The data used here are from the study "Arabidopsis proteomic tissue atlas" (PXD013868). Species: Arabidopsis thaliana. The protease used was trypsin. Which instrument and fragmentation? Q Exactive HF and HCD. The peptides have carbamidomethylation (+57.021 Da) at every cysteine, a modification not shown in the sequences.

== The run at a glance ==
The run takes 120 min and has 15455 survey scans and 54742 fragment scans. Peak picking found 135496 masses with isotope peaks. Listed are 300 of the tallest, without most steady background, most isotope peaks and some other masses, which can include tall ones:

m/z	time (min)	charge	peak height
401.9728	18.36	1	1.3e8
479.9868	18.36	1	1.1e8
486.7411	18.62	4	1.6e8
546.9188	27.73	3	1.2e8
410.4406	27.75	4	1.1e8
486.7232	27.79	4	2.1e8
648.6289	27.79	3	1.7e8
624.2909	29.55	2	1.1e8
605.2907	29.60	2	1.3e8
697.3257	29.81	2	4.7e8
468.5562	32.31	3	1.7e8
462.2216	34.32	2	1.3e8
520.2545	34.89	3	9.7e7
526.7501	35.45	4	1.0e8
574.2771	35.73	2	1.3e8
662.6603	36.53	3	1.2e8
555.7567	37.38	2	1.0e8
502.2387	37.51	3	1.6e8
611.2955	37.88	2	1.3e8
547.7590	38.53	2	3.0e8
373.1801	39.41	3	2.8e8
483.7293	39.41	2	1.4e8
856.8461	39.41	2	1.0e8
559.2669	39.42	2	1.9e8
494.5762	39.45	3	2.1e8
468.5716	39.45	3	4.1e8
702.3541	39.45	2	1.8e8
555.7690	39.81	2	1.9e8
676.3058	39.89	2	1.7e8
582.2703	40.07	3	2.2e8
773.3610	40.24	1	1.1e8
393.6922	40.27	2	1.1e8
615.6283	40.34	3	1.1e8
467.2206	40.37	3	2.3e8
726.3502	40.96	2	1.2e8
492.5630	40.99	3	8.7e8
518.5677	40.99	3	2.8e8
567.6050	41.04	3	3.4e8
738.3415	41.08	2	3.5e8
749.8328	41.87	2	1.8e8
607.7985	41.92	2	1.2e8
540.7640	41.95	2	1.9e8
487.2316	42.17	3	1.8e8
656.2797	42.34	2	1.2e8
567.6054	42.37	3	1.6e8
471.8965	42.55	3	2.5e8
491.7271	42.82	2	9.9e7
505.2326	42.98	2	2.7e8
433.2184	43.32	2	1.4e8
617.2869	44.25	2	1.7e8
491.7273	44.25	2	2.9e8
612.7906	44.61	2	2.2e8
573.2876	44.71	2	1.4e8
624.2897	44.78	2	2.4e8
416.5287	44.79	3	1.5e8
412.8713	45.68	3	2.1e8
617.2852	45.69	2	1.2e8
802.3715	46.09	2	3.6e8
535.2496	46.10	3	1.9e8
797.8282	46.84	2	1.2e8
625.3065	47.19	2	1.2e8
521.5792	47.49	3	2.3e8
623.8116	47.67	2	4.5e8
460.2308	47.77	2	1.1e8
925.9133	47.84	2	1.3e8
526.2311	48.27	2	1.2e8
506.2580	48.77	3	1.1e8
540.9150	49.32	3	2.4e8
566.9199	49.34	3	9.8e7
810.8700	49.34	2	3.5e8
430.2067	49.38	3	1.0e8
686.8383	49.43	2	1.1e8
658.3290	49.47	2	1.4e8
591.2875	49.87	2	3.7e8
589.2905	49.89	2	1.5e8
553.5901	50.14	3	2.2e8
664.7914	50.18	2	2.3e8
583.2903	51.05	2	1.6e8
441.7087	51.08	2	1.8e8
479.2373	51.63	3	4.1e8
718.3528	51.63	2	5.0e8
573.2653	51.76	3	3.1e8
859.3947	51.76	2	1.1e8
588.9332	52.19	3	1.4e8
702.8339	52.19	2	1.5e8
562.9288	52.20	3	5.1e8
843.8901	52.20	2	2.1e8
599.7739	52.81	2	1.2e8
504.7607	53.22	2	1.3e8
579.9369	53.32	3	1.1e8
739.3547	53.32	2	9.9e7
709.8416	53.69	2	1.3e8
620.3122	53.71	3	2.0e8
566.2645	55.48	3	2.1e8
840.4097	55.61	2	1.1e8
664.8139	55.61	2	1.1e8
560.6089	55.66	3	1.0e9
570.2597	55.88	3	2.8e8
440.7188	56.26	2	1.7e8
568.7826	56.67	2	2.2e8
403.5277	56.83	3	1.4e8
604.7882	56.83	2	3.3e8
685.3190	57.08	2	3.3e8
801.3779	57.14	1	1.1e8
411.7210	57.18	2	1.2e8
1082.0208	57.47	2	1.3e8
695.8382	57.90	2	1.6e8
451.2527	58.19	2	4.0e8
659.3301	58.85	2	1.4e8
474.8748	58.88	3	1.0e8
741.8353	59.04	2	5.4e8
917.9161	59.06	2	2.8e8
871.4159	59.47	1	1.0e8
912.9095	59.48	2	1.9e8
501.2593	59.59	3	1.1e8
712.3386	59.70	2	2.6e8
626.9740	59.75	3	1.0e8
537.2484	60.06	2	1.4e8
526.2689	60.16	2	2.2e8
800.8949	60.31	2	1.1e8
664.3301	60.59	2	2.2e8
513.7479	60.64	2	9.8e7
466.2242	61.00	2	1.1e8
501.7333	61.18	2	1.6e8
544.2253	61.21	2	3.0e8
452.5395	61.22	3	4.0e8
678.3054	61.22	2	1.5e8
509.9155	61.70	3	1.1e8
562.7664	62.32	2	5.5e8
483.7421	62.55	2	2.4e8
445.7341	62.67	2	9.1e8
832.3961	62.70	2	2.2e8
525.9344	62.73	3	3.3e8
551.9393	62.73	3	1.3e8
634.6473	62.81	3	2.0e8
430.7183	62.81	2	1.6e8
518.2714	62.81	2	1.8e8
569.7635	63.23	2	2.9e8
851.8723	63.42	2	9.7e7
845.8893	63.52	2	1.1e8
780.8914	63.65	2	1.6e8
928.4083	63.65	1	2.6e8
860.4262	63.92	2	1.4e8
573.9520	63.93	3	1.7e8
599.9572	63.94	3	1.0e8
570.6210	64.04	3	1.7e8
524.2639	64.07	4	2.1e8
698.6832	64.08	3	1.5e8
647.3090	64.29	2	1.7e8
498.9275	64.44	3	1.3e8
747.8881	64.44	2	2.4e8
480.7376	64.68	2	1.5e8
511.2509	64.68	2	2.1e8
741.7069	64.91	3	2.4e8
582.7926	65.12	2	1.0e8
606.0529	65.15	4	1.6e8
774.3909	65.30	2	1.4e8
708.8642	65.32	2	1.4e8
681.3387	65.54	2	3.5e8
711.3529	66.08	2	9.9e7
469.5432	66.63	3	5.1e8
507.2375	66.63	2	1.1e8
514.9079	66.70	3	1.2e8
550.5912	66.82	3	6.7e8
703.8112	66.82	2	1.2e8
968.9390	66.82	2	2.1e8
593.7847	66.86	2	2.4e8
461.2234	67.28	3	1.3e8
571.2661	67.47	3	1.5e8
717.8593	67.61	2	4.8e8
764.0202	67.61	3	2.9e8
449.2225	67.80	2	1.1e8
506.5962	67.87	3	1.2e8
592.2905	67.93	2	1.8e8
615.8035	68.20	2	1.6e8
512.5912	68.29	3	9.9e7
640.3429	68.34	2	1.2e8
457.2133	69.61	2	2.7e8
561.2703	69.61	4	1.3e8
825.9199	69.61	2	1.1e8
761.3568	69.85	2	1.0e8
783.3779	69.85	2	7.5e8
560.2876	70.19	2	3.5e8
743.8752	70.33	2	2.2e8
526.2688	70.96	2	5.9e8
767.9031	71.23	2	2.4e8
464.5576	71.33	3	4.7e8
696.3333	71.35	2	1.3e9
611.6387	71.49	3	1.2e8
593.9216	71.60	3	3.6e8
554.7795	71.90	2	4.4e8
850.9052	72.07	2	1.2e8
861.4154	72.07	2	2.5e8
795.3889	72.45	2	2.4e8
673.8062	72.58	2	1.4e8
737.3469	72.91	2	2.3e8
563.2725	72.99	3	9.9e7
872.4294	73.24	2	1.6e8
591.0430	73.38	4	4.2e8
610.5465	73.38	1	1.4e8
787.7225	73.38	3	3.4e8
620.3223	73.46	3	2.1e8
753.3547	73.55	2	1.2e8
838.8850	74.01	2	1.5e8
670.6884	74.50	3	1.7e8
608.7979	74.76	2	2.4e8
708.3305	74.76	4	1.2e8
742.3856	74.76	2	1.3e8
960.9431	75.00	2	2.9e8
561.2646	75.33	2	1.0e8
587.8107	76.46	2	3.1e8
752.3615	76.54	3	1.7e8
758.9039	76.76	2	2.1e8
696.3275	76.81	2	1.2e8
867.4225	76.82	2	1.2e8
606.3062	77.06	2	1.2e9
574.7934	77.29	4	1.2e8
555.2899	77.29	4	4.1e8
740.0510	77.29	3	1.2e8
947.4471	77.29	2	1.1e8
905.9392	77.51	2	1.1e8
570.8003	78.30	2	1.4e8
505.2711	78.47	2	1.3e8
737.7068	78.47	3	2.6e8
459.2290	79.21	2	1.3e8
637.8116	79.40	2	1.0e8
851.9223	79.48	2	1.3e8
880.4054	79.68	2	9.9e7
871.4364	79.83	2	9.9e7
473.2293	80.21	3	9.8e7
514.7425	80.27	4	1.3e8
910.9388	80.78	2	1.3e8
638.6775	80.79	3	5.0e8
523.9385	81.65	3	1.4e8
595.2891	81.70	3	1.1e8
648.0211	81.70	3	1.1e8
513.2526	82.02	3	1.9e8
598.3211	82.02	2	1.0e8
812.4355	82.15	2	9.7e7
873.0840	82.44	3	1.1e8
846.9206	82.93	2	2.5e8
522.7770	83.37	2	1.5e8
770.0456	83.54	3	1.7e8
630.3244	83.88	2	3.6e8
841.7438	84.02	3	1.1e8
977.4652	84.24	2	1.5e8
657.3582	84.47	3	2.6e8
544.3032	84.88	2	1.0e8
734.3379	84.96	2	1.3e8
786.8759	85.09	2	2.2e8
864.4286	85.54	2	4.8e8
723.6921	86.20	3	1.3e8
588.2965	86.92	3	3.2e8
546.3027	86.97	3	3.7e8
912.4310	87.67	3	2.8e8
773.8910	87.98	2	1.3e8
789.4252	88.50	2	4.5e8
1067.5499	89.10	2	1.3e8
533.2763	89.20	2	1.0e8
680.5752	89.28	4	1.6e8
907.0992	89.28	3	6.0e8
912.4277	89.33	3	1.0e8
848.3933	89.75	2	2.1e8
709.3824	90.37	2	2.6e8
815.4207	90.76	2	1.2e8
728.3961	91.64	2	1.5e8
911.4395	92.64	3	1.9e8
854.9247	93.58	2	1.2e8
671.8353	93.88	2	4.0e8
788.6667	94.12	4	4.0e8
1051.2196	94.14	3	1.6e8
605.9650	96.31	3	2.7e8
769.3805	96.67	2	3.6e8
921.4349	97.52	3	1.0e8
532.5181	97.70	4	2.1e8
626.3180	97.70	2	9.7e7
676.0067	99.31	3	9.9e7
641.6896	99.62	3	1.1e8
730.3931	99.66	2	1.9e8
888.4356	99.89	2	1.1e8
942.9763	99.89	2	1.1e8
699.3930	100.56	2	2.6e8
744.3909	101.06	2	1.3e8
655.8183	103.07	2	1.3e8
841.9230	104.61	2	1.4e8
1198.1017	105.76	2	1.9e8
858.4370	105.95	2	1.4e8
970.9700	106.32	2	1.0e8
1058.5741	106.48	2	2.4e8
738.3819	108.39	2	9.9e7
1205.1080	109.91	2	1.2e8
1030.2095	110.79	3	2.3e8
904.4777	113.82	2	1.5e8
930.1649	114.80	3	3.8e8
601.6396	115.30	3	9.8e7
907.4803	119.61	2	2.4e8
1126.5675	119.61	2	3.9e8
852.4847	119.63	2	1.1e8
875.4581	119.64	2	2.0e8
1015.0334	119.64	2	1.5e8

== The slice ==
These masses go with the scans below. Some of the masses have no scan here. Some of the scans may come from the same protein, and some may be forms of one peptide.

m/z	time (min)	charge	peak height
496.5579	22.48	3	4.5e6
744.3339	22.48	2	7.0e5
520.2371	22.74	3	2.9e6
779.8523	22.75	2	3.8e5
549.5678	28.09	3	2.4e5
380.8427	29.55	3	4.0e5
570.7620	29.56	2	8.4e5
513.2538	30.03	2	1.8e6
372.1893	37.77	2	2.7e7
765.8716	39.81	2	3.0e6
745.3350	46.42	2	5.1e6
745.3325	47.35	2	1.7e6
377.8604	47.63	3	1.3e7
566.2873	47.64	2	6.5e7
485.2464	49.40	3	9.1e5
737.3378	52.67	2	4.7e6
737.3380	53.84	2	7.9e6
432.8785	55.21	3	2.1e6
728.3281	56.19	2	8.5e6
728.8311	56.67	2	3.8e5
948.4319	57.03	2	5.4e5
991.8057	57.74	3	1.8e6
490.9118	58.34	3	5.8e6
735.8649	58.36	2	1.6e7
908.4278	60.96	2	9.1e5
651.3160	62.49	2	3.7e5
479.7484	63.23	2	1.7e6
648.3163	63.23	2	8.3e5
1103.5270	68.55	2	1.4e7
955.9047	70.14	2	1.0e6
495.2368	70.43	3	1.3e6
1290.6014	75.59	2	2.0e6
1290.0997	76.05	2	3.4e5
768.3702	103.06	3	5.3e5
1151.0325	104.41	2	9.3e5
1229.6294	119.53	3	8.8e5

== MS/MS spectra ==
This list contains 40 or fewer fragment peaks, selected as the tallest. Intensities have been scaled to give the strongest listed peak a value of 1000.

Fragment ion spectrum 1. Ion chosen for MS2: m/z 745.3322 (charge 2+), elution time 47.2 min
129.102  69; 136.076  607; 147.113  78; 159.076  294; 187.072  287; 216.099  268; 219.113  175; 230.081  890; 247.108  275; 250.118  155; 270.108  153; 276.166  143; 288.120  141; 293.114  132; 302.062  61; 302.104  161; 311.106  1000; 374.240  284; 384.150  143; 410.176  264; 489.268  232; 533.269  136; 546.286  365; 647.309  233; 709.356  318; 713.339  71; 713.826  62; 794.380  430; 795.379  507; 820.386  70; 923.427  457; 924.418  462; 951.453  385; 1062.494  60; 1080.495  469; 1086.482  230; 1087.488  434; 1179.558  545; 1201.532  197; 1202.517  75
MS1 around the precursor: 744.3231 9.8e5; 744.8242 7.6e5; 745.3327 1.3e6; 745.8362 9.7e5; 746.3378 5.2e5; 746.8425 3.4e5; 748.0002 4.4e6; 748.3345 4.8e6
Assignment: YM(ox)VENQYGN(deam)GGLK
Conf.: 0.99
From: hypothetical protein (At1g49740, A0A178WA70)
Labelled peaks: y1+ (147.113), y4+ (374.240), y5+ (489.268), y6+ (546.286), y7+ (709.356), y9+ (951.453), y10+ (1080.495), y11+ (1179.558), b2+ (311.106), b3+ (410.176), y1-H2O+ (129.102), y8-NH3+ (820.386), y10-H2O+ (1062.494), b2-CH4SO+ (247.108), precursor-CH4SO++ (713.339), immonium Y (136.076)

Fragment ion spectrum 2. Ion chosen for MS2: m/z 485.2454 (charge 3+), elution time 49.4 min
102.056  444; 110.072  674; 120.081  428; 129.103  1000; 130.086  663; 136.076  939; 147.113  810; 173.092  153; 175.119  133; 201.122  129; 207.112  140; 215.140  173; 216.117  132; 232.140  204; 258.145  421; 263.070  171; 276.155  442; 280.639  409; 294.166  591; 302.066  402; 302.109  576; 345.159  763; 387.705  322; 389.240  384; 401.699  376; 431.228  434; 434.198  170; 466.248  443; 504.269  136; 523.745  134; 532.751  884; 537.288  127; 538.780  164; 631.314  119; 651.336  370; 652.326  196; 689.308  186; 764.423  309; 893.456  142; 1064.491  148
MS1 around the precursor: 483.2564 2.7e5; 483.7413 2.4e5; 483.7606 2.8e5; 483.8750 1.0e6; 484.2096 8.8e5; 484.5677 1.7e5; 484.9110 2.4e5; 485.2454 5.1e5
Assignment: RHHEEIFDLEK selected as M+1
Conf.: 0.99
From: Protein SUPPRESSOR OF GENE SILENCING 3 (SGS3, Q9LDX1)
Labelled peaks: y1+ (147.113), y2+ (276.155), y3+ (389.240), y4+ (504.269), y5+ (651.336), y6+ (764.423), y7+ (893.456), b2+ (294.166), b3+ (431.228), b3++ (216.117), b4++ (280.639), b5+ (689.308), b5++ (345.159), b6++ (401.699), b8+ (1064.491), b8++ (532.751), y1-H2O+ (129.103), y1-NH3+ (130.086), y2-H2O+ (258.145), b3-H2O++ (207.112), b8-H2O++ (523.745), immonium E (102.056), immonium H (110.072), immonium F (120.081)

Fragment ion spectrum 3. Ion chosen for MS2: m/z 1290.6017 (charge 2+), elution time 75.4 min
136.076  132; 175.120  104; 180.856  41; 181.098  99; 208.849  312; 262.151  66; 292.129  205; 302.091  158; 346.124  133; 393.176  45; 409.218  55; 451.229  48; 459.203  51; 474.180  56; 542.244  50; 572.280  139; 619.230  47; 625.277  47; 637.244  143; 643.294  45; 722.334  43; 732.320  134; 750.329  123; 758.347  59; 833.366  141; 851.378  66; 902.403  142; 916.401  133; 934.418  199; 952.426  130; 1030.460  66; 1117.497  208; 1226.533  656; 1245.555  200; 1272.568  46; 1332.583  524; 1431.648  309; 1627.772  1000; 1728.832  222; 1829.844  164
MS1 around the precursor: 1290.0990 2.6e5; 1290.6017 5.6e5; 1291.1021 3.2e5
Assignment: YQTEDLTTPVVSGASQGSGEYFSR selected as M+1
Conf.: 0.99
From: Protein ASPARTIC PROTEASE IN GUARD CELL 1 (ASPG1, Q9LS40)
Labelled peaks: y1+ (175.120), y2+ (262.151), y3+ (409.218), y4+ (572.280), y6+ (758.347), y8+ (902.403), y9+ (1030.460), y10+ (1117.497), y12+ (1245.555), y13+ (1332.583), y14+ (1431.648), y16+ (1627.772), y17+ (1728.832), y18+ (1829.844), b2+ (292.129), b3+ (393.176), b5+ (637.244), b6+ (750.329), b7+ (851.378), b8+ (952.426), b5-H2O+ (619.230), b6-H2O+ (732.320), b7-H2O+ (833.366), b8-H2O+ (934.418), a6+ (722.334), int. TED (346.124), int. QTED (474.180), immonium Y (136.076)

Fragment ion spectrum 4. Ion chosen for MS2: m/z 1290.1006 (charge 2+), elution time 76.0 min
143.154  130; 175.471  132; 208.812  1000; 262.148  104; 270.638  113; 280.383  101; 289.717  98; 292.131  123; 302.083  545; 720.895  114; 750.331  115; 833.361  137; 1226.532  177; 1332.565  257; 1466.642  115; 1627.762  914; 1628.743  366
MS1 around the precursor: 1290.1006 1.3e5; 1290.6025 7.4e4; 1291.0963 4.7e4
Assignment: YQTEDLTTPVVSGASQGSGEYFSR
Conf.: 0.60
Other contenders: something unlisted (0.40)
From: Protein ASPARTIC PROTEASE IN GUARD CELL 1 (ASPG1, Q9LS40), if the peptide is right
Labelled peaks: y2+ (262.148), y13+ (1332.565), y16+ (1627.762), b2+ (292.131), b6+ (750.331), b7-H2O+ (833.361)

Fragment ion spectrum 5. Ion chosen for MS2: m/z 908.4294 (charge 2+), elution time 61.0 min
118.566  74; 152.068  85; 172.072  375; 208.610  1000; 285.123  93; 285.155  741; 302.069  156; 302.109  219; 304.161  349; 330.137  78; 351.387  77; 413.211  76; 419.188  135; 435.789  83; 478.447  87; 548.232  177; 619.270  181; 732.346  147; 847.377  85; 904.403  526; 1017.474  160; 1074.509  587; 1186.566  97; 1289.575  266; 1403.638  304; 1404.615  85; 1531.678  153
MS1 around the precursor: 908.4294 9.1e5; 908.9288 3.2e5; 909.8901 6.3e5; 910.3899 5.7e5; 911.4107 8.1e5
Assignment: NGIQNSQGLGDLAEDER
Conf.: 0.99
From: CW-type domain-containing protein (AXX17_At3g57180, A0A178V6B9)
Labelled peaks: y2+ (304.161), y3+ (419.188), y4+ (548.232), y5+ (619.270), y6+ (732.346), y7+ (847.377), y8+ (904.403), y9+ (1017.474), y10+ (1074.509), y12+ (1289.575), y13+ (1403.638), y14+ (1531.678), b2+ (172.072), b3+ (285.155), b4+ (413.211)

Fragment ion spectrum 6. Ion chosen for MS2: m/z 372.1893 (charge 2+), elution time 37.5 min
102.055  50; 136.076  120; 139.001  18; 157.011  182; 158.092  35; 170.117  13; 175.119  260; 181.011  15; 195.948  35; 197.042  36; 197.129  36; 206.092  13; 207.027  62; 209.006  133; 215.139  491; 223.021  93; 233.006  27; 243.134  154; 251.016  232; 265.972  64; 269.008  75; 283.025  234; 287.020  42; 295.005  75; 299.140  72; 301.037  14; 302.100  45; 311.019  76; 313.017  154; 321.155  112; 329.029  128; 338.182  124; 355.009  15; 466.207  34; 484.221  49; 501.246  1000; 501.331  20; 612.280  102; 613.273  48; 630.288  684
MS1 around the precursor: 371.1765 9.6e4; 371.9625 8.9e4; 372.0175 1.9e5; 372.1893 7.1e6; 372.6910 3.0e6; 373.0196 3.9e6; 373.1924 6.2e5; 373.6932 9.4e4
Assignment: IEGPDGR
Conf.: 0.75
Other contenders: something unlisted (0.25)
From: Calmodulin-binding protein 60 B (CBP60B, Q9FKL6), if the peptide is right
Labelled peaks: y1+ (175.119), y5+ (501.246), y6+ (630.288), b2+ (243.134), y1-NH3+ (158.092), y5-NH3+ (484.221), y6-H2O+ (612.280), a2+ (215.139), immonium E (102.055)

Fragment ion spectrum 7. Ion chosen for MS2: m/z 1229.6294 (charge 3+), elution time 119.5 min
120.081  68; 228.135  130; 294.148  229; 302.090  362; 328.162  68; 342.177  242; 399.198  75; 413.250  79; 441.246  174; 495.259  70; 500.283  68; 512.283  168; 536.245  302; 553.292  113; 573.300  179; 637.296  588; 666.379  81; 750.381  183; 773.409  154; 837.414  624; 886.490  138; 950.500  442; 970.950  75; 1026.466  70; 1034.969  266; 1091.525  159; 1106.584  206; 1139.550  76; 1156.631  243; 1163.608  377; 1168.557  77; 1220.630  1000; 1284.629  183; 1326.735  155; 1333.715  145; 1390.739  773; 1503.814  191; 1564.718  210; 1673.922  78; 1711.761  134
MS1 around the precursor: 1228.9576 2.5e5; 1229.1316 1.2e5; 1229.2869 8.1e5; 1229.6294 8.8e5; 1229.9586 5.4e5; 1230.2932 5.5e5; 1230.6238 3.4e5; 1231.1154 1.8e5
Assignment: INNVALGCGHDNEGLFTGAAGLLGLGGGVLSITNQM(ox)K selected as M+2
Conf.: 0.99
From: Protein ASPARTIC PROTEASE IN GUARD CELL 1 (ASPG1, Q9LS40)
Labelled peaks: y2+ (294.148), y4+ (536.245), y5+ (637.296), y6+ (750.381), y7+ (837.414), y8+ (950.500), y10+ (1106.584), y11+ (1163.608), y12+ (1220.630), y13+ (1333.715), y14+ (1390.739), y15+ (1503.814), y17+ (1673.922), b2+ (228.135), b3+ (342.177), b4+ (441.246), b5+ (512.283), b15+ (1564.718), b19++ (970.950), b21++ (1034.969), b22++ (1091.525), y11-H2O++ (573.300), y12-CH4SO+ (1156.631), y14-CH4SO+ (1326.735), b5-NH3+ (495.259), b21-NH3++ (1026.466), b23-NH3++ (1139.550), a4+ (413.250), int. NNV (328.162), int. NNVA (399.198), immonium F (120.081)

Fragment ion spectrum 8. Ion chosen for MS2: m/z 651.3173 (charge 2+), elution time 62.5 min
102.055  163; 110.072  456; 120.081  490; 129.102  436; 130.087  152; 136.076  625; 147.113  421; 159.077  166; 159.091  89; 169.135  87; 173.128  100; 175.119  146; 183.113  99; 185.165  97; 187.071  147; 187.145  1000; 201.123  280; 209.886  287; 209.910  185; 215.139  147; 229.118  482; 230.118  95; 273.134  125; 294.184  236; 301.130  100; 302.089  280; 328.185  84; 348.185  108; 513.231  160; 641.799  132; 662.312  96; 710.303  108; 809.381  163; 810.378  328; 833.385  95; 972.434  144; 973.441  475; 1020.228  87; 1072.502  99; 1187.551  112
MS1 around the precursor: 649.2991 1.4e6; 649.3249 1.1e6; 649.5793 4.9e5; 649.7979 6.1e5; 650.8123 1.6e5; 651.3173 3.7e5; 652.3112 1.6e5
Assignment: none found

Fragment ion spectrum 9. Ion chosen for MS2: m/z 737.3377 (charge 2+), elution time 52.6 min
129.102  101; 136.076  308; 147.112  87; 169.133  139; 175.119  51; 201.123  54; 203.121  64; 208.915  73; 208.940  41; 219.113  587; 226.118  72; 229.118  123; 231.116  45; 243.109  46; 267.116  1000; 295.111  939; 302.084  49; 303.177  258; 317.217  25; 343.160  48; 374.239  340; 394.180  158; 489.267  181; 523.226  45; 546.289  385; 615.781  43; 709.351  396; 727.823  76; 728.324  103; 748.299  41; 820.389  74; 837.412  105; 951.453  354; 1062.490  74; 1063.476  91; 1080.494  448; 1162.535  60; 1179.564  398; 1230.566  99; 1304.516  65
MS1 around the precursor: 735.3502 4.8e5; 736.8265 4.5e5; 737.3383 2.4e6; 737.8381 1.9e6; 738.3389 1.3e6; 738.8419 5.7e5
Compared with scan 1, the neutral mass is about 15.99 Da lighter. Recurring here: that scan's y1+, y4+, y5+, y6+, y7+, y9+, y10+ and y11+. Shifted by that mass: scan 1's b2+ to 295.111, b3+ to 394.180.
Assignment: YMVENQYGN(deam)GGLK
Conf.: 0.99
From: hypothetical protein (At1g49740, A0A178WA70)
Labelled peaks: y1+ (147.112), y3+ (317.217), y4+ (374.239), y5+ (489.267), y6+ (546.289), y7+ (709.351), y8+ (837.412), y9+ (951.453), y10+ (1080.494), y11+ (1179.564), b2+ (295.111), b3+ (394.180), b4+ (523.226), y1-H2O+ (129.102), y8-NH3+ (820.389), y10-H2O+ (1062.490), y10-NH3+ (1063.476), y11-NH3+ (1162.535), b6-NH3+ (748.299), a2+ (267.116), int. VE-CO (201.123), int. MV-CO (203.121), int. VE (229.118), int. MV (231.116), int. NQ (243.109), int. VEN (343.160), immonium Y (136.076)

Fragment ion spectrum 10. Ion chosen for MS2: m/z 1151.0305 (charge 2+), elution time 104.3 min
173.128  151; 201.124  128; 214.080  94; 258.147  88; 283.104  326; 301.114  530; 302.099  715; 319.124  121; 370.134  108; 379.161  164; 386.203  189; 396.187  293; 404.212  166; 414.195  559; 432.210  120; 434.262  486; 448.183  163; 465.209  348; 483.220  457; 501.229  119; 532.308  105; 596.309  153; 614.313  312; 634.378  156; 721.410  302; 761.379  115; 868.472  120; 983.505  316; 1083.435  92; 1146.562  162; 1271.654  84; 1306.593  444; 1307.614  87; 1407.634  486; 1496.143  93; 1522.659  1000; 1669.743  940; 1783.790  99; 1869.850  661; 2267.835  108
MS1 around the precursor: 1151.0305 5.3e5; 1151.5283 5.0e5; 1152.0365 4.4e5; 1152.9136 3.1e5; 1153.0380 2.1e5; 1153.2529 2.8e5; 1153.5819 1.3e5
Assignment: GSSSISLFDTCYDFSSLSTVK
Conf.: 0.99
From: Protein ASPARTIC PROTEASE IN GUARD CELL 1 (ASPG1, Q9LS40)
Labelled peaks: y4+ (434.262), y6+ (634.378), y7+ (721.410), y8+ (868.472), y9+ (983.505), y10+ (1146.562), y11+ (1306.593), y12+ (1407.634), y13+ (1522.659), y14+ (1669.743), y16+ (1869.850), b4+ (319.124), b5+ (432.210), b3-H2O+ (214.080), b4-H2O+ (301.114), b5-H2O+ (414.195), b6-H2O+ (501.229), b7-H2O+ (614.313), b8-H2O+ (761.379), a5+ (404.212), int. SI-CO (173.128), int. SI (201.124)

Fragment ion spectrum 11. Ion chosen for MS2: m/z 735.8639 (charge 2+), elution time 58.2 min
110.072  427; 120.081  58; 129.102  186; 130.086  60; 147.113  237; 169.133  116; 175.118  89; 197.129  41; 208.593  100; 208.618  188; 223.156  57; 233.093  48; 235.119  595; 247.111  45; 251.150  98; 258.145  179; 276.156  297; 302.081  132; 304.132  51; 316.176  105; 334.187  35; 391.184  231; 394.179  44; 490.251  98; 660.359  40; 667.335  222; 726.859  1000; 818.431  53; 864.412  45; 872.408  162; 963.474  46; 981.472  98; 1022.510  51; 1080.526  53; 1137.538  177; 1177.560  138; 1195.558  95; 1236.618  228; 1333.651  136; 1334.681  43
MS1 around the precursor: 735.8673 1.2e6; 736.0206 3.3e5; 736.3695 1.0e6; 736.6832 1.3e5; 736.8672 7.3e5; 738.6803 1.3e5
Assignment: HPVDGFSAGLVDEK
Conf.: 0.99
From: E2 ubiquitin-conjugating enzyme (AT9943_LOCUS12879, A0A7G2EVM4) (or a close relative)
Labelled peaks: y1+ (147.113), y2+ (276.156), y3+ (391.184), y4+ (490.251), y6+ (660.359), y8+ (818.431), y10+ (1022.510), y11+ (1137.538), y12+ (1236.618), y13+ (1333.651), y13++ (667.335), b2+ (235.119), b3+ (334.187), b10+ (981.472), b11+ (1080.526), b12+ (1195.558), y1-H2O+ (129.102), y1-NH3+ (130.086), y2-H2O+ (258.145), b3-H2O+ (316.176), b10-H2O+ (963.474), b12-H2O+ (1177.560), precursor-H2O++ (726.859), int. PV-CO (169.133), int. PV (197.129), immonium H (110.072), immonium F (120.081)

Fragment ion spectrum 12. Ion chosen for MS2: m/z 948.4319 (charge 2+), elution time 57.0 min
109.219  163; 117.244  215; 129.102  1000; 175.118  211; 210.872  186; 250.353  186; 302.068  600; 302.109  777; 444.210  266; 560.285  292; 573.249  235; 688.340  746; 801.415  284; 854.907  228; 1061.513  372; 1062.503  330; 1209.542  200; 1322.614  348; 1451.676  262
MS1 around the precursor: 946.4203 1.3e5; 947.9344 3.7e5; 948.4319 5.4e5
Assignment: DAKEENFEMLQQQER selected as M+1
Conf.: 0.99
From: Protein SUPPRESSOR OF GENE SILENCING 3 (SGS3, Q9LDX1)
Labelled peaks: y1+ (175.118), y4+ (560.285), y5+ (688.340), y6+ (801.415), y8+ (1061.513), y10+ (1322.614), y11+ (1451.676), y13++ (854.907), b4+ (444.210), b5+ (573.249)

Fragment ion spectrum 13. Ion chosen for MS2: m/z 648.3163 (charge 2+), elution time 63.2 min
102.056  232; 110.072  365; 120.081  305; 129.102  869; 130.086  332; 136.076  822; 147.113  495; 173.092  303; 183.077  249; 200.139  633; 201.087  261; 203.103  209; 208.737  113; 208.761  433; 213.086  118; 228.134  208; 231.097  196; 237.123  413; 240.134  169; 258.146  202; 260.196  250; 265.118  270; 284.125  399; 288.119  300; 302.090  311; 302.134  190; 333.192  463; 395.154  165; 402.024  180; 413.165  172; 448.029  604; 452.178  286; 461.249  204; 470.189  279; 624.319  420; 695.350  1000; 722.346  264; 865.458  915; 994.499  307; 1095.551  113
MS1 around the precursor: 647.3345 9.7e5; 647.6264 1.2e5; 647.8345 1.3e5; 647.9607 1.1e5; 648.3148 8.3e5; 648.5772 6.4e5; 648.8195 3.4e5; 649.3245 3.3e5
Assignment: EATEGIAYQWK
Conf.: 0.99
From: hypothetical protein (At1g49740, A0A178WA70)
Labelled peaks: y1+ (147.113), y2+ (333.192), y3+ (461.249), y4+ (624.319), y5+ (695.350), y7+ (865.458), y8+ (994.499), y9+ (1095.551), b2+ (201.087), b3+ (302.134), y1-H2O+ (129.102), y1-NH3+ (130.086), b2-H2O+ (183.077), b3-H2O+ (284.125), b4-H2O+ (413.165), b5-H2O+ (470.189), a1+ (102.056), a2+ (173.092), int. TE-CO (203.103), int. TE-H2O (213.086), int. TE (231.097), int. TEG (288.119), immonium Y (136.076)

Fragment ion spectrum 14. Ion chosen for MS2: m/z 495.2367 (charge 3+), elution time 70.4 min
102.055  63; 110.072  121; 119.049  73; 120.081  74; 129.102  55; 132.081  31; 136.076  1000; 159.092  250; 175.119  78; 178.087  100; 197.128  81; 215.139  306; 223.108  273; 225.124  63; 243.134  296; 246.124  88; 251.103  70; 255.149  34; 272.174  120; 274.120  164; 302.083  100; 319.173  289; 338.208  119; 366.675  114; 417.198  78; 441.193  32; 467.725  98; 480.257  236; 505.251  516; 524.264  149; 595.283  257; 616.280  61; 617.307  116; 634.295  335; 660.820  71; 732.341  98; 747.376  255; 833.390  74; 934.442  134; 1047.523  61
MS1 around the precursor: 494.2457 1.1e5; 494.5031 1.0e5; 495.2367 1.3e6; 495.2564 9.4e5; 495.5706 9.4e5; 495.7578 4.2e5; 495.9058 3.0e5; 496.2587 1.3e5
Assignment: YSWLTTHN(deam)SFAR
Conf.: 0.99
From: hypothetical protein (At1g49740, A0A178WA70)
Labelled peaks: y1+ (175.119), y4+ (480.257), y5+ (595.283), y6+ (732.341), y6++ (366.675), y7+ (833.390), y7++ (417.198), y8+ (934.442), y8++ (467.725), y9+ (1047.523), y9++ (524.264), y10++ (617.307), y11++ (660.820), b2+ (251.103), a2+ (223.108), int. LT-H2O (197.128), int. LT (215.139), int. SW-CO (246.124), int. SW (274.120), immonium H (110.072), immonium F (120.081), immonium Y (136.076), immonium W (159.092)

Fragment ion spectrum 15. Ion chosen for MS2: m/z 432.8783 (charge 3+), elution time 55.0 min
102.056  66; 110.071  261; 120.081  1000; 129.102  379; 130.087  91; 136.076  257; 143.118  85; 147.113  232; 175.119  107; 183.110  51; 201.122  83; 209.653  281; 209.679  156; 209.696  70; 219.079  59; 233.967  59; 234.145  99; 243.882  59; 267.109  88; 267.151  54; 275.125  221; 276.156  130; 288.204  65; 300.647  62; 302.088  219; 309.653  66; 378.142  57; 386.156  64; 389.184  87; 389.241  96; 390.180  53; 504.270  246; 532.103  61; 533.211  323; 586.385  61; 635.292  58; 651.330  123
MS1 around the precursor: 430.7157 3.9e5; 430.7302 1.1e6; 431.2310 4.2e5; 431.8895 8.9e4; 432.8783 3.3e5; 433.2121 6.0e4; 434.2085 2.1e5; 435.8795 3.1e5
Assignment: HHEEIFDLEK
Conf.: 0.99
From: Protein SUPPRESSOR OF GENE SILENCING 3 (SGS3, Q9LDX1)
Labelled peaks: y1+ (147.113), y2+ (276.156), y3+ (389.241), y4+ (504.270), y5+ (651.330), b2+ (275.125), b4+ (533.211), b4++ (267.109), y1-H2O+ (129.102), y1-NH3+ (130.087), b3-H2O+ (386.156), immonium E (102.056), immonium H (110.071), immonium F (120.081)

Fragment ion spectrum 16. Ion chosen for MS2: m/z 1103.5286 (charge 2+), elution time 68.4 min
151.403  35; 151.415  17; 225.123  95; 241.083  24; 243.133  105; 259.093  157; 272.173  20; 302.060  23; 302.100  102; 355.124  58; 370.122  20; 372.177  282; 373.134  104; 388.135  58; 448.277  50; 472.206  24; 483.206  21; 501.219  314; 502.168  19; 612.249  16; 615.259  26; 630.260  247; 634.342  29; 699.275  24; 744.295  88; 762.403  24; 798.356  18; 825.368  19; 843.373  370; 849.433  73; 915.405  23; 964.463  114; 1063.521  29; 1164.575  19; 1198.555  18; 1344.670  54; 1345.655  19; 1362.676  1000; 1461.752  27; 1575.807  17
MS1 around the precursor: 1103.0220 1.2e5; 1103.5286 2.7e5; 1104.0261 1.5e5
Assignment: EEENDILQQRLQQYENR selected as M+1
Conf.: 0.55
Other contenders: something unlisted (0.45)
From: Myosin-1 (VIII-1, Q9LHE9), if the peptide is right
Labelled peaks: y10+ (1362.676), b2+ (259.093), b3+ (388.135), b7+ (843.373), y10-H2O+ (1344.670), y10-NH3+ (1345.655), b2-H2O+ (241.083), b3-H2O+ (370.122), b7-H2O+ (825.368), int. EEN-H2O (355.124), int. EEN (373.134), int. ENDI (472.206)

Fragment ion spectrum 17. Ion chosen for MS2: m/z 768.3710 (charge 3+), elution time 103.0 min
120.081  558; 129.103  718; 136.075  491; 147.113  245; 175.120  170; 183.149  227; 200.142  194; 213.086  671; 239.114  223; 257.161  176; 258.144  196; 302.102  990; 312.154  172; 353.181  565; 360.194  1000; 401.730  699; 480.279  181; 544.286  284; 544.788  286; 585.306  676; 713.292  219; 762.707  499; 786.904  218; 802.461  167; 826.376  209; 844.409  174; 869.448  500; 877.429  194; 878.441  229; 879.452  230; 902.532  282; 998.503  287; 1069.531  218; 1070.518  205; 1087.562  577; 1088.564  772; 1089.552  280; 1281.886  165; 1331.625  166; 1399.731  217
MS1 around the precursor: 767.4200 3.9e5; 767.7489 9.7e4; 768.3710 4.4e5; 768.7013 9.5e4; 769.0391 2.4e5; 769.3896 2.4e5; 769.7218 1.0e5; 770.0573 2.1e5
Assignment: QQIMDDLKDFAEGQVFYQK
Conf.: 0.90
From: AAA-ATPase At5g57480 (At5g57480, Q9FKM3)
Labelled peaks: y1+ (147.113), y4+ (585.306), y7+ (869.448), y8+ (998.503), y9+ (1069.531), y11+ (1331.625), y13++ (786.904), y14++ (844.409), y1-H2O+ (129.103), y2-H2O+ (257.161), y2-NH3+ (258.144), b2-H2O+ (239.114), b3-NH3+ (353.181), b6-H2O+ (713.292), b7-H2O+ (826.376), precursor-NH3+++ (762.707), immonium F (120.081), immonium Y (136.075)

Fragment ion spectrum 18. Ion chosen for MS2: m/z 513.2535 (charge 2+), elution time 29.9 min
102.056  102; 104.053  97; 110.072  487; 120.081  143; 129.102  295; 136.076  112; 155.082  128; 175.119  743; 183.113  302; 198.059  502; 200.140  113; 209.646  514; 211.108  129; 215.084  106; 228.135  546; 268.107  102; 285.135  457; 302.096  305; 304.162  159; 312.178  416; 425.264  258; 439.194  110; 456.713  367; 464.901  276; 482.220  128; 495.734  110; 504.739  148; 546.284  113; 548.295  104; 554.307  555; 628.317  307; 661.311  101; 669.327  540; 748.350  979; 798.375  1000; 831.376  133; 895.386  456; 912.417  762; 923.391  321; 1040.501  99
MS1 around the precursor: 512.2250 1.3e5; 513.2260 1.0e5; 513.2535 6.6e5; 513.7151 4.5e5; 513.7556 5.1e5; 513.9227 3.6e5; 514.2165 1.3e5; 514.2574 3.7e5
Assignment: LNEDELHR
Conf.: 0.99
From: E2 ubiquitin-conjugating enzyme (AT9943_LOCUS12879, A0A7G2EVM4)
Labelled peaks: y1+ (175.119), y2+ (312.178), y3+ (425.264), y4+ (554.307), y5+ (669.327), y6+ (798.375), y7+ (912.417), y7++ (456.713), b2+ (228.135), y7-NH3+ (895.386), b2-NH3+ (211.108), a2+ (200.140), precursor-NH3++ (504.739), immonium E (102.056), immonium H (110.072)

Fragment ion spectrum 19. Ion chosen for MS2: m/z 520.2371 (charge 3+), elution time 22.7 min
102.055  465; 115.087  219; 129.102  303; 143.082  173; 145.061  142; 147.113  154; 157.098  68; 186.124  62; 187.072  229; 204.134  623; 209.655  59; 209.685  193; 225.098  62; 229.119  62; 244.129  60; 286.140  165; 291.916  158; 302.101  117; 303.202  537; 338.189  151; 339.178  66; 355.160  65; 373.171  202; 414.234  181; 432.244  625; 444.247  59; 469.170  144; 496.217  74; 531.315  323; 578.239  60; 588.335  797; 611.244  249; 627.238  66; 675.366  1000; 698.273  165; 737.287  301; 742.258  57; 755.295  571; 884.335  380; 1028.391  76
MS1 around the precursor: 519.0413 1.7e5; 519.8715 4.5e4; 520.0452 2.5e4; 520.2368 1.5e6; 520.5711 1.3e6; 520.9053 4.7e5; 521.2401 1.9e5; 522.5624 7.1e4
Assignment: AASHEDSGESGVEVGK
Conf.: 0.99
From: Protein FATTY ACID EXPORT 3, chloroplastic (FAX3, Q9ZVH7)
Labelled peaks: y1+ (147.113), y2+ (204.134), y3+ (303.202), y4+ (432.244), y5+ (531.315), y6+ (588.335), y7+ (675.366), y7++ (338.189), b2+ (143.082), b5+ (496.217), b6+ (611.244), b7+ (698.273), b8+ (755.295), b9+ (884.335), b11+ (1028.391), y1-H2O+ (129.102), y2-H2O+ (186.124), y4-H2O+ (414.234), b8-H2O+ (737.287), a2+ (115.087), int. SG (145.061), int. GV (157.098), int. GE (187.072), int. SH (225.098), int. VE (229.119), int. SGV (244.129), int. GVE (286.140), int. ESGV (373.171), int. SHED (469.170), immonium E (102.055)

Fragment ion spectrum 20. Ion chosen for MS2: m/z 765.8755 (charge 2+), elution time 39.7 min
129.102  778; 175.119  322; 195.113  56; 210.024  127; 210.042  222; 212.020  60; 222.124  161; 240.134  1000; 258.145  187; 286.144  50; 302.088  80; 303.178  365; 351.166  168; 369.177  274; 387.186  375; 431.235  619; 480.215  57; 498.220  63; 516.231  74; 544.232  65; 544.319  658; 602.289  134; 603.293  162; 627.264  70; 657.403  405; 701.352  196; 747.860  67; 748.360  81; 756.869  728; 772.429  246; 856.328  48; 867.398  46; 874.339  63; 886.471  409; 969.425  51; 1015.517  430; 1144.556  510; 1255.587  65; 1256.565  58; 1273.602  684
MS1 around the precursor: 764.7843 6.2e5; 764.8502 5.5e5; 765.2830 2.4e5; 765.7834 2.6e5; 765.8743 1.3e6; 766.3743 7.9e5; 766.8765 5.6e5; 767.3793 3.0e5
Assignment: EKEEENDILQQR
Conf.: 0.99
From: Myosin-1 (VIII-1, Q9LHE9)
Labelled peaks: y1+ (175.119), y2+ (303.178), y3+ (431.235), y4+ (544.319), y5+ (657.403), y6+ (772.429), y7+ (886.471), y8+ (1015.517), y9+ (1144.556), y10+ (1273.602), y11++ (701.352), b2+ (258.145), b3+ (387.186), b4+ (516.231), b7+ (874.339), y10-H2O+ (1255.587), y10-NH3+ (1256.565), b2-H2O+ (240.134), b3-H2O+ (369.177), b4-H2O+ (498.220), b5-H2O+ (627.264), b7-H2O+ (856.328), b8-H2O+ (969.425), precursor-H2O++ (756.869)

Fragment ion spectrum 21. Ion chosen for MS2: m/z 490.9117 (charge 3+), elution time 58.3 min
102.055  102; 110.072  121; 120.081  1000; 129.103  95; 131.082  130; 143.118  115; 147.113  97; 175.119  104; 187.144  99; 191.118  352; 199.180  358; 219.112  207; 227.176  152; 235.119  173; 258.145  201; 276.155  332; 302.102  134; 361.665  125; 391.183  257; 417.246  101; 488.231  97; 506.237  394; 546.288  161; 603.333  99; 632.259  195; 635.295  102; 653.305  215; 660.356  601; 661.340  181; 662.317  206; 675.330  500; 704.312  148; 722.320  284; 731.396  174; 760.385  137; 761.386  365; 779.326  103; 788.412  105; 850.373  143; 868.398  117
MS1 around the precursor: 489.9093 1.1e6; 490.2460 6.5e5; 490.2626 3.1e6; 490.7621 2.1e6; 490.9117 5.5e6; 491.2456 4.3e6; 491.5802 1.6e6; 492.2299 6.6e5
Same neutral mass as scan 11, at another charge and at about the same time. Shared peaks include that scan's b2+, y1+, y2+, y3+ and y6+.
Assignment: HPVDGFSAGLVDEK
Conf.: 0.99
From: E2 ubiquitin-conjugating enzyme (AT9943_LOCUS12879, A0A7G2EVM4) (or a close relative)
Labelled peaks: y1+ (147.113), y2+ (276.155), y3+ (391.183), y5+ (603.333), y6+ (660.356), y7+ (731.396), b2+ (235.119), b5+ (506.237), b6+ (653.305), b9+ (868.398), y1-H2O+ (129.103), y2-H2O+ (258.145), b5-H2O+ (488.231), b6-H2O+ (635.295), b7-H2O+ (722.320), b7-H2O++ (361.665), immonium E (102.055), immonium H (110.072), immonium F (120.081)

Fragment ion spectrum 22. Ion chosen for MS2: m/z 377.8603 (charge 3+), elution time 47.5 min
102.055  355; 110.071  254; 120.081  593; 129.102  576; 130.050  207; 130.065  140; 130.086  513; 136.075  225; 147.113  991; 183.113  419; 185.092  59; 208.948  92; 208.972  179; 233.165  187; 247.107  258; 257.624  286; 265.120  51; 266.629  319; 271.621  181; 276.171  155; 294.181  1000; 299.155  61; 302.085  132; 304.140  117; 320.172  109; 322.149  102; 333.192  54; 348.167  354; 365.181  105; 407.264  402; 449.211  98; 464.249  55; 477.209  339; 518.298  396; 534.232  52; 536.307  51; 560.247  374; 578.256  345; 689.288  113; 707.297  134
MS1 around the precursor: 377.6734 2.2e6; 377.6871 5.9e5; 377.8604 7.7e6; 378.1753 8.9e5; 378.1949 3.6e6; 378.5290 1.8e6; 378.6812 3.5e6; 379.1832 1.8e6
Assignment: EVHETELFK
Conf.: 0.99
From: Glutathione gamma-glutamylcysteinyltransferase 1 (PCS1, Q9S7Z3)
Labelled peaks: y1+ (147.113), y2+ (294.181), y3+ (407.264), y4+ (536.307), y1-H2O+ (129.102), y1-NH3+ (130.086), y2-H2O+ (276.171), y4-H2O+ (518.298), b3-H2O+ (348.167), b4-H2O+ (477.209), b5-H2O+ (578.256), b6-H2O+ (707.297), a1+ (102.055), immonium H (110.071), immonium F (120.081)

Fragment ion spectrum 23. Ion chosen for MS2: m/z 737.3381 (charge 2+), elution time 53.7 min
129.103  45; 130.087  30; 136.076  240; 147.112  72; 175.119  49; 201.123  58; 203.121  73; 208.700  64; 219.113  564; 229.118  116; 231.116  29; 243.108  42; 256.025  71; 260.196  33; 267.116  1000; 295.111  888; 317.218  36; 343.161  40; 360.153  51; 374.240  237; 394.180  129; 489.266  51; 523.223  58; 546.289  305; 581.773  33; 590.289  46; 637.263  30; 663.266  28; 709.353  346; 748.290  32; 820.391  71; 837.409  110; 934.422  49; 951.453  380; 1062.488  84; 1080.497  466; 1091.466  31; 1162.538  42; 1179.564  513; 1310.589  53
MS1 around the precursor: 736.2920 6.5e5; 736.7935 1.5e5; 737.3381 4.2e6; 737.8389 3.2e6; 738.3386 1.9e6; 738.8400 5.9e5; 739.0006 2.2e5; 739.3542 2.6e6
Same precursor as scan 9. The peaks in common include scan 9's y4+, y5+, y6+, y7+, y8+, y9+, y10+ and y11+.
Assignment: YMVENQYGN(deam)GGLK
Conf.: 0.99
From: hypothetical protein (At1g49740, A0A178WA70)
Labelled peaks: y1+ (147.112), y2+ (260.196), y3+ (317.218), y4+ (374.240), y5+ (489.266), y6+ (546.289), y7+ (709.353), y8+ (837.409), y9+ (951.453), y10+ (1080.497), y11+ (1179.564), y11++ (590.289), b2+ (295.111), b3+ (394.180), b4+ (523.223), b5+ (637.263), y1-H2O+ (129.103), y1-NH3+ (130.087), y8-NH3+ (820.391), y9-NH3+ (934.422), y10-H2O+ (1062.488), y11-NH3+ (1162.538), y11-NH3++ (581.773), b6-NH3+ (748.290), a2+ (267.116), int. VE-CO (201.123), int. MV-CO (203.121), int. VE (229.118), int. MV (231.116), int. NQ (243.108), int. VEN (343.161), immonium Y (136.076)

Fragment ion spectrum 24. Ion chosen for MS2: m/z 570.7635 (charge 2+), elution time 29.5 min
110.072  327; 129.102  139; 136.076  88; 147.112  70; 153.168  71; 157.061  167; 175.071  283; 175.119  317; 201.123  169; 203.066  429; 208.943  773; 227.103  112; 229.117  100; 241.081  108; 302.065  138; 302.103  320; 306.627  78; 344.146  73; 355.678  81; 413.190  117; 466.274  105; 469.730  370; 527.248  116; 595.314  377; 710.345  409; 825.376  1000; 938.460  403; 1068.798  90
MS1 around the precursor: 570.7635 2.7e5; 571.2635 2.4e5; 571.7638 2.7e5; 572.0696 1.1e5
Assignment: SDLDDEYKR
Conf.: 0.99
From: At2g44200/F6E13.34 (At2g44200, O64855)
Labelled peaks: y1+ (175.119), y3+ (466.274), y4+ (595.314), y5+ (710.345), y5++ (355.678), y6+ (825.376), y6++ (413.190), y7+ (938.460), y7++ (469.730), y8++ (527.248), b2+ (203.066), a2+ (175.071), int. DL-CO (201.123), int. DL (229.117), int. DLD (344.146), immonium Y (136.076)

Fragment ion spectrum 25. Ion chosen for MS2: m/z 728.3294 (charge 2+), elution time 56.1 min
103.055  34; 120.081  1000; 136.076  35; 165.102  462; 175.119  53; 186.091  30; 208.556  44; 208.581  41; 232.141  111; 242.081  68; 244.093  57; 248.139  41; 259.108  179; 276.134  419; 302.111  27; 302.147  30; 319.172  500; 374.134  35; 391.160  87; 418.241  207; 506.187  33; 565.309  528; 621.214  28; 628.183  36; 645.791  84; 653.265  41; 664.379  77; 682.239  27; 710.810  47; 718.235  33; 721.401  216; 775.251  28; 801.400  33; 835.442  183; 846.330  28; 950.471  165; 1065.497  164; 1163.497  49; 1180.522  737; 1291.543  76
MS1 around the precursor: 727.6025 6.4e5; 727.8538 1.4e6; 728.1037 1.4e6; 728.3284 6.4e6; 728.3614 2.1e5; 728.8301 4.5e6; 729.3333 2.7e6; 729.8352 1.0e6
Assignment: FQDDDNGVFVSGR
Conf.: 0.99
From: hypothetical protein (AT9943_LOCUS18010, A0A7G2F7I6)
Labelled peaks: y1+ (175.119), y2+ (232.141), y3+ (319.172), y4+ (418.241), y5+ (565.309), y6+ (664.379), y7+ (721.401), y8+ (835.442), y9+ (950.471), y10+ (1065.497), y11+ (1180.522), b2+ (276.134), b3+ (391.160), b4+ (506.187), b5+ (621.214), y3-NH3+ (302.147), y11-NH3+ (1163.497), y12-H2O++ (645.791), b2-NH3+ (259.108), b3-NH3+ (374.134), b6-NH3+ (718.235), b7-NH3+ (775.251), a2+ (248.139), int. QD (244.093), immonium F (120.081)

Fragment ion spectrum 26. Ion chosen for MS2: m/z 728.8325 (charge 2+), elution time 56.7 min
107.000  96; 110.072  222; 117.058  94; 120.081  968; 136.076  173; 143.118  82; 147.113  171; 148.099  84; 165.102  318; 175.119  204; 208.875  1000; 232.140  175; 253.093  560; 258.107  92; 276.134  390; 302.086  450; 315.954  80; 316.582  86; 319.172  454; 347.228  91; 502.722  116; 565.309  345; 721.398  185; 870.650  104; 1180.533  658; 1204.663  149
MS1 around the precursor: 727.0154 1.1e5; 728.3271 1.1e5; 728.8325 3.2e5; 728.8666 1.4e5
Assignment: FQDDDNGVFVSGR selected as M+1
Conf.: 0.99
From: hypothetical protein (AT9943_LOCUS18010, A0A7G2F7I6)
Labelled peaks: y1+ (175.119), y2+ (232.140), y3+ (319.172), y5+ (565.309), y7+ (721.398), b2+ (276.134), immonium F (120.081)

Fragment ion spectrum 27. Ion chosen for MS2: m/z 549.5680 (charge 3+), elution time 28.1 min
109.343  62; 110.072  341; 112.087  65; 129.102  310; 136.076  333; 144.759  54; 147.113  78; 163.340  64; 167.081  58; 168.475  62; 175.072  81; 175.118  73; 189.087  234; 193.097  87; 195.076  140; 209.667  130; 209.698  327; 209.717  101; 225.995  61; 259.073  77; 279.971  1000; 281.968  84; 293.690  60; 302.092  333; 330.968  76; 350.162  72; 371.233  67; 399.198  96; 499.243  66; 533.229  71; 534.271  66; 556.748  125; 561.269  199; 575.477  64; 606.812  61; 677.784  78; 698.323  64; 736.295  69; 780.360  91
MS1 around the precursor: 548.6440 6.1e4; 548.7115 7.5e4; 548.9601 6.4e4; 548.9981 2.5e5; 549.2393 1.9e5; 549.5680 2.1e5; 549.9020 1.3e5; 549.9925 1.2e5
Assignment: QM(ox)QMDAEVHEEQR
Conf.: 0.85
Other contenders: QMQM(ox)DAEVHEEQR (0.10)
Too few site-determining ions to place the modification firmly.
From: At2g44200/F6E13.34 (At2g44200, O64855)
Labelled peaks (top candidate): y1+ (175.118), y4+ (561.269), y5+ (698.323), y6++ (399.198), y8++ (499.243), y9++ (556.748), y6-NH3+ (780.360), y11-NH3++ (677.784), b2-NH3+ (259.073), immonium H (110.072), immonium R-NH3 (112.087)

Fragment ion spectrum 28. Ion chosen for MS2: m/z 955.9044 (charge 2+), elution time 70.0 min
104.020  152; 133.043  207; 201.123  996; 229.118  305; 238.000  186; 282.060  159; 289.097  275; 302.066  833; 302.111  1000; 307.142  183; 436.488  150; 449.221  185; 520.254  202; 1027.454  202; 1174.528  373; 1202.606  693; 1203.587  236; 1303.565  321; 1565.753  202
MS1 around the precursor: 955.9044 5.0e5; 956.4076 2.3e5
Assignment: GYCQVEFYDSAAAAACK
Conf.: 0.90
From: hypothetical protein (At1g13190, A0A178WEB9)
Labelled peaks: y2+ (307.142), y4+ (449.221), y5+ (520.254), y10+ (1027.454), y11+ (1174.528), y12+ (1303.565), immonium C(cam) (133.043)

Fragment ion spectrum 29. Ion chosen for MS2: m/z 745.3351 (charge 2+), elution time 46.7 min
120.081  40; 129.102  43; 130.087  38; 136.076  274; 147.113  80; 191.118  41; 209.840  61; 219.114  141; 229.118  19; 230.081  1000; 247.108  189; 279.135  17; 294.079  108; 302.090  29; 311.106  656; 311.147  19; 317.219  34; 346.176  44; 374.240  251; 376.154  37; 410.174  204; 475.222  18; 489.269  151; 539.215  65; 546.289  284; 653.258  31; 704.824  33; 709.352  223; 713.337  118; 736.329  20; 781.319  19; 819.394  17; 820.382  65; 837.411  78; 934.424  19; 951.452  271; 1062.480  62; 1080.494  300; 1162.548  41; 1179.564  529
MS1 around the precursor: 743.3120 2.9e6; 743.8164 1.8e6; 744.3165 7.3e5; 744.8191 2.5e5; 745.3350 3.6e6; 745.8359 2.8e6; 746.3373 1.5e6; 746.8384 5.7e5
The same precursor as scan 1. Shared peaks include scan 1's y1+, y4+, y5+, y6+, y7+, y9+, y10+ and y11+.
Assignment: YM(ox)VENQYGN(deam)GGLK
Conf.: 0.99
From: hypothetical protein (At1g49740, A0A178WA70)
Labelled peaks: y1+ (147.113), y3+ (317.219), y4+ (374.240), y5+ (489.269), y6+ (546.289), y7+ (709.352), y8+ (837.411), y9+ (951.452), y10+ (1080.494), y11+ (1179.564), b2+ (311.106), b3+ (410.174), b4+ (539.215), b5+ (653.258), b6+ (781.319), y1-H2O+ (129.102), y1-NH3+ (130.087), y8-NH3+ (820.382), y9-NH3+ (934.424), y10-H2O+ (1062.480), y11-NH3+ (1162.548), b2-CH4SO+ (247.108), b3-CH4SO+ (346.176), b4-CH4SO+ (475.222), precursor-CH4SO++ (713.337), precursor-H2O++ (736.329), int. VE (229.118), int. M(ox)VE (376.154), immonium Y (136.076)

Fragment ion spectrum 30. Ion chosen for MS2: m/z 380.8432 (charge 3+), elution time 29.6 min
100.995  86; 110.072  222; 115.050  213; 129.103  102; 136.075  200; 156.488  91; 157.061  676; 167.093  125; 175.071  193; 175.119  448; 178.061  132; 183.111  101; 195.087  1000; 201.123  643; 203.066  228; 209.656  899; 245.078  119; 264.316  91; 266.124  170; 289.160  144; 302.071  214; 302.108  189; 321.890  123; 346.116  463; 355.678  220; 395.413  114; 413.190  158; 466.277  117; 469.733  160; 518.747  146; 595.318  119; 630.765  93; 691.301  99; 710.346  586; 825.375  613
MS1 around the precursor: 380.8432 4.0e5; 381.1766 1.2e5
Same neutral mass as scan 24, at another charge and at about the same time. Recurring here: that scan's y1+, y3+, y4+, y5+, y5++, y6+, y6++ and y7++.
Assignment: SDLDDEYKR
Conf.: 0.99
From: At2g44200/F6E13.34 (At2g44200, O64855)
Labelled peaks: y1+ (175.119), y3+ (466.277), y4+ (595.318), y5+ (710.346), y5++ (355.678), y6+ (825.375), y6++ (413.190), y7++ (469.733), b2+ (203.066), y4-H2O++ (289.160), a2+ (175.071), immonium Y (136.075)

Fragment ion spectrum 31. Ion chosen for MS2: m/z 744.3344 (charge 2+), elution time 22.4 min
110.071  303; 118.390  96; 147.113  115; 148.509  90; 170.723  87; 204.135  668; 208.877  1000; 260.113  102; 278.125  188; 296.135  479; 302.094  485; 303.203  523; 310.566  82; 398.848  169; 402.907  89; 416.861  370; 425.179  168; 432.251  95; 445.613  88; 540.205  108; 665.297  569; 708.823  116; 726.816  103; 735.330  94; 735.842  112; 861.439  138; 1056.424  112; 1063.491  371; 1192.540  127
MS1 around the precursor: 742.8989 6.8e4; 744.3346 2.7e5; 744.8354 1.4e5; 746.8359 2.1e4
Against scan 19, the neutral mass is about 71.04 Da lighter. The peaks in common include that scan's y1+, y2+ and y3+. Shifted by that mass: that scan's b5+ to 425.179 (b4+ here), b6+ to 540.205 (b5+ here).
Assignment: ASHEDSGESGVEVGK
Conf.: 0.99
From: Protein FATTY ACID EXPORT 3, chloroplastic (FAX3, Q9ZVH7)
Labelled peaks: y1+ (147.113), y2+ (204.135), y3+ (303.203), y9+ (861.439), y11+ (1063.491), y12+ (1192.540), y13++ (665.297), y14++ (708.823), b3+ (296.135), b4+ (425.179), b5+ (540.205), b11+ (1056.424), b3-H2O+ (278.125), precursor-H2O++ (735.330), immonium H (110.071)

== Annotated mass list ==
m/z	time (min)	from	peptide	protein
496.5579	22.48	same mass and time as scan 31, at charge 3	ASHEDSGESGVEVGK	FAX3
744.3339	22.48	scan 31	ASHEDSGESGVEVGK	FAX3
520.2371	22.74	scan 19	AASHEDSGESGVEVGK	FAX3
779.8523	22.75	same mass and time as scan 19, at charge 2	AASHEDSGESGVEVGK	FAX3
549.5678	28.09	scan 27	QM(ox)QMDAEVHEEQR (site uncertain)	At2g44200/F6E13.34 (O64855)
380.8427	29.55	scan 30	SDLDDEYKR	At2g44200/F6E13.34 (O64855)
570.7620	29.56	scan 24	SDLDDEYKR	At2g44200/F6E13.34 (O64855)
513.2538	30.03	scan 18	LNEDELHR	E2 ubiquitin-conjugating enzyme (A0A7G2EVM4)
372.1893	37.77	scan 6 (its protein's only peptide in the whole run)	IEGPDGR (uncertain)	CBP60B, if the peptide is right (rests on one peptide)
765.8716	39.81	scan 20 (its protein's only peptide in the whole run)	EKEEENDILQQR	VIII-1 (rests on one peptide)
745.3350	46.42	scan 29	YM(ox)VENQYGN(deam)GGLK	hypothetical protein (A0A178WA70)
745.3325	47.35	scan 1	YM(ox)VENQYGN(deam)GGLK	hypothetical protein (A0A178WA70)
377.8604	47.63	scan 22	EVHETELFK	PCS1
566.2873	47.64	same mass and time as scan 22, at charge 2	EVHETELFK	PCS1
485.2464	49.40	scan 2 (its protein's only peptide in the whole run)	RHHEEIFDLEK selected as M+1	SGS3 (rests on one peptide)
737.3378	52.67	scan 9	YMVENQYGN(deam)GGLK	hypothetical protein (A0A178WA70)
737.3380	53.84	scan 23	YMVENQYGN(deam)GGLK	hypothetical protein (A0A178WA70)
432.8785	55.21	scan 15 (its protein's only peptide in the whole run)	HHEEIFDLEK	SGS3 (rests on one peptide)
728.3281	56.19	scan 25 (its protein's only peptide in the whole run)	FQDDDNGVFVSGR	hypothetical protein (A0A7G2F7I6) (rests on one peptide)
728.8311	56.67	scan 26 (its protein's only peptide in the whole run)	FQDDDNGVFVSGR selected as M+1	hypothetical protein (A0A7G2F7I6) (rests on one peptide)
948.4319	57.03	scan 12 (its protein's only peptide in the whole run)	DAKEENFEMLQQQER selected as M+1	SGS3 (rests on one peptide)
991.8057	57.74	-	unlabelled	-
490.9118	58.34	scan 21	HPVDGFSAGLVDEK	E2 ubiquitin-conjugating enzyme (A0A7G2EVM4) (or a close relative)
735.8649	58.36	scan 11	HPVDGFSAGLVDEK	E2 ubiquitin-conjugating enzyme (A0A7G2EVM4) (or a close relative)
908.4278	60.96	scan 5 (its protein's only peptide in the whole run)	NGIQNSQGLGDLAEDER	CW-type domain-containing protein (A0A178V6B9) (rests on one peptide)
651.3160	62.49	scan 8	unlabelled	-
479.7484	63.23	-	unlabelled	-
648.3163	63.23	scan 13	EATEGIAYQWK	hypothetical protein (A0A178WA70)
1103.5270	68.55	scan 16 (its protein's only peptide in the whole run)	EEENDILQQRLQQYENR selected as M+1 (uncertain)	VIII-1, if the peptide is right (rests on one peptide)
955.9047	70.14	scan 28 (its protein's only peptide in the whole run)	GYCQVEFYDSAAAAACK	hypothetical protein (A0A178WEB9) (rests on one peptide)
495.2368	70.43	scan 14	YSWLTTHN(deam)SFAR	hypothetical protein (A0A178WA70)
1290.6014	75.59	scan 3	YQTEDLTTPVVSGASQGSGEYFSR selected as M+1	ASPG1
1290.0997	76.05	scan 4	YQTEDLTTPVVSGASQGSGEYFSR (uncertain)	ASPG1, if the peptide is right
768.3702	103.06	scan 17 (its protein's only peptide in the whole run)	QQIMDDLKDFAEGQVFYQK	At5g57480 (rests on one peptide)
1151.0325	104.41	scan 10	GSSSISLFDTCYDFSSLSTVK	ASPG1
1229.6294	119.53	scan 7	INNVALGCGHDNEGLFTGAAGLLGLGGGVLSITNQM(ox)K selected as M+2	ASPG1

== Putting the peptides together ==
- Scans 1, 9, 13, 14, 23 and 29: 3 peptides of hypothetical protein (At1g49740, A0A178WA70). These scans cover residues 78-89 and 233-256 of its 359 residues.
- Scans 2, 12 and 15: 3 peptides of Protein SUPPRESSOR OF GENE SILENCING 3 (SGS3, Q9LDX1). These scans cover residues 520-534 and 595-605 of its 625 residues.
- Scans 3, 7 and 10: 3 peptides of Protein ASPARTIC PROTEASE IN GUARD CELL 1 (ASPG1, Q9LS40). These scans cover residues 142-165, 264-300 and 409-429 of its 500 residues. Scan 4 may belong here too.
- Scans 11, 18 and 21: 2 peptides of E2 ubiquitin-conjugating enzyme (AT9943_LOCUS12879, A0A7G2EVM4). These scans cover residues 19-32 and 405-412 of its 689 residues. 1 of the peptides could also come from a close relative.
- Scans 19 and 31: 2 peptides of Protein FATTY ACID EXPORT 3, chloroplastic (FAX3, Q9ZVH7). These scans cover residues 75-90 of its 335 residues.
- Scans 24, 27 and 30: 2 peptides of At2g44200/F6E13.34 (At2g44200, O64855). These scans cover residues 318-326 and 412-424 of its 493 residues.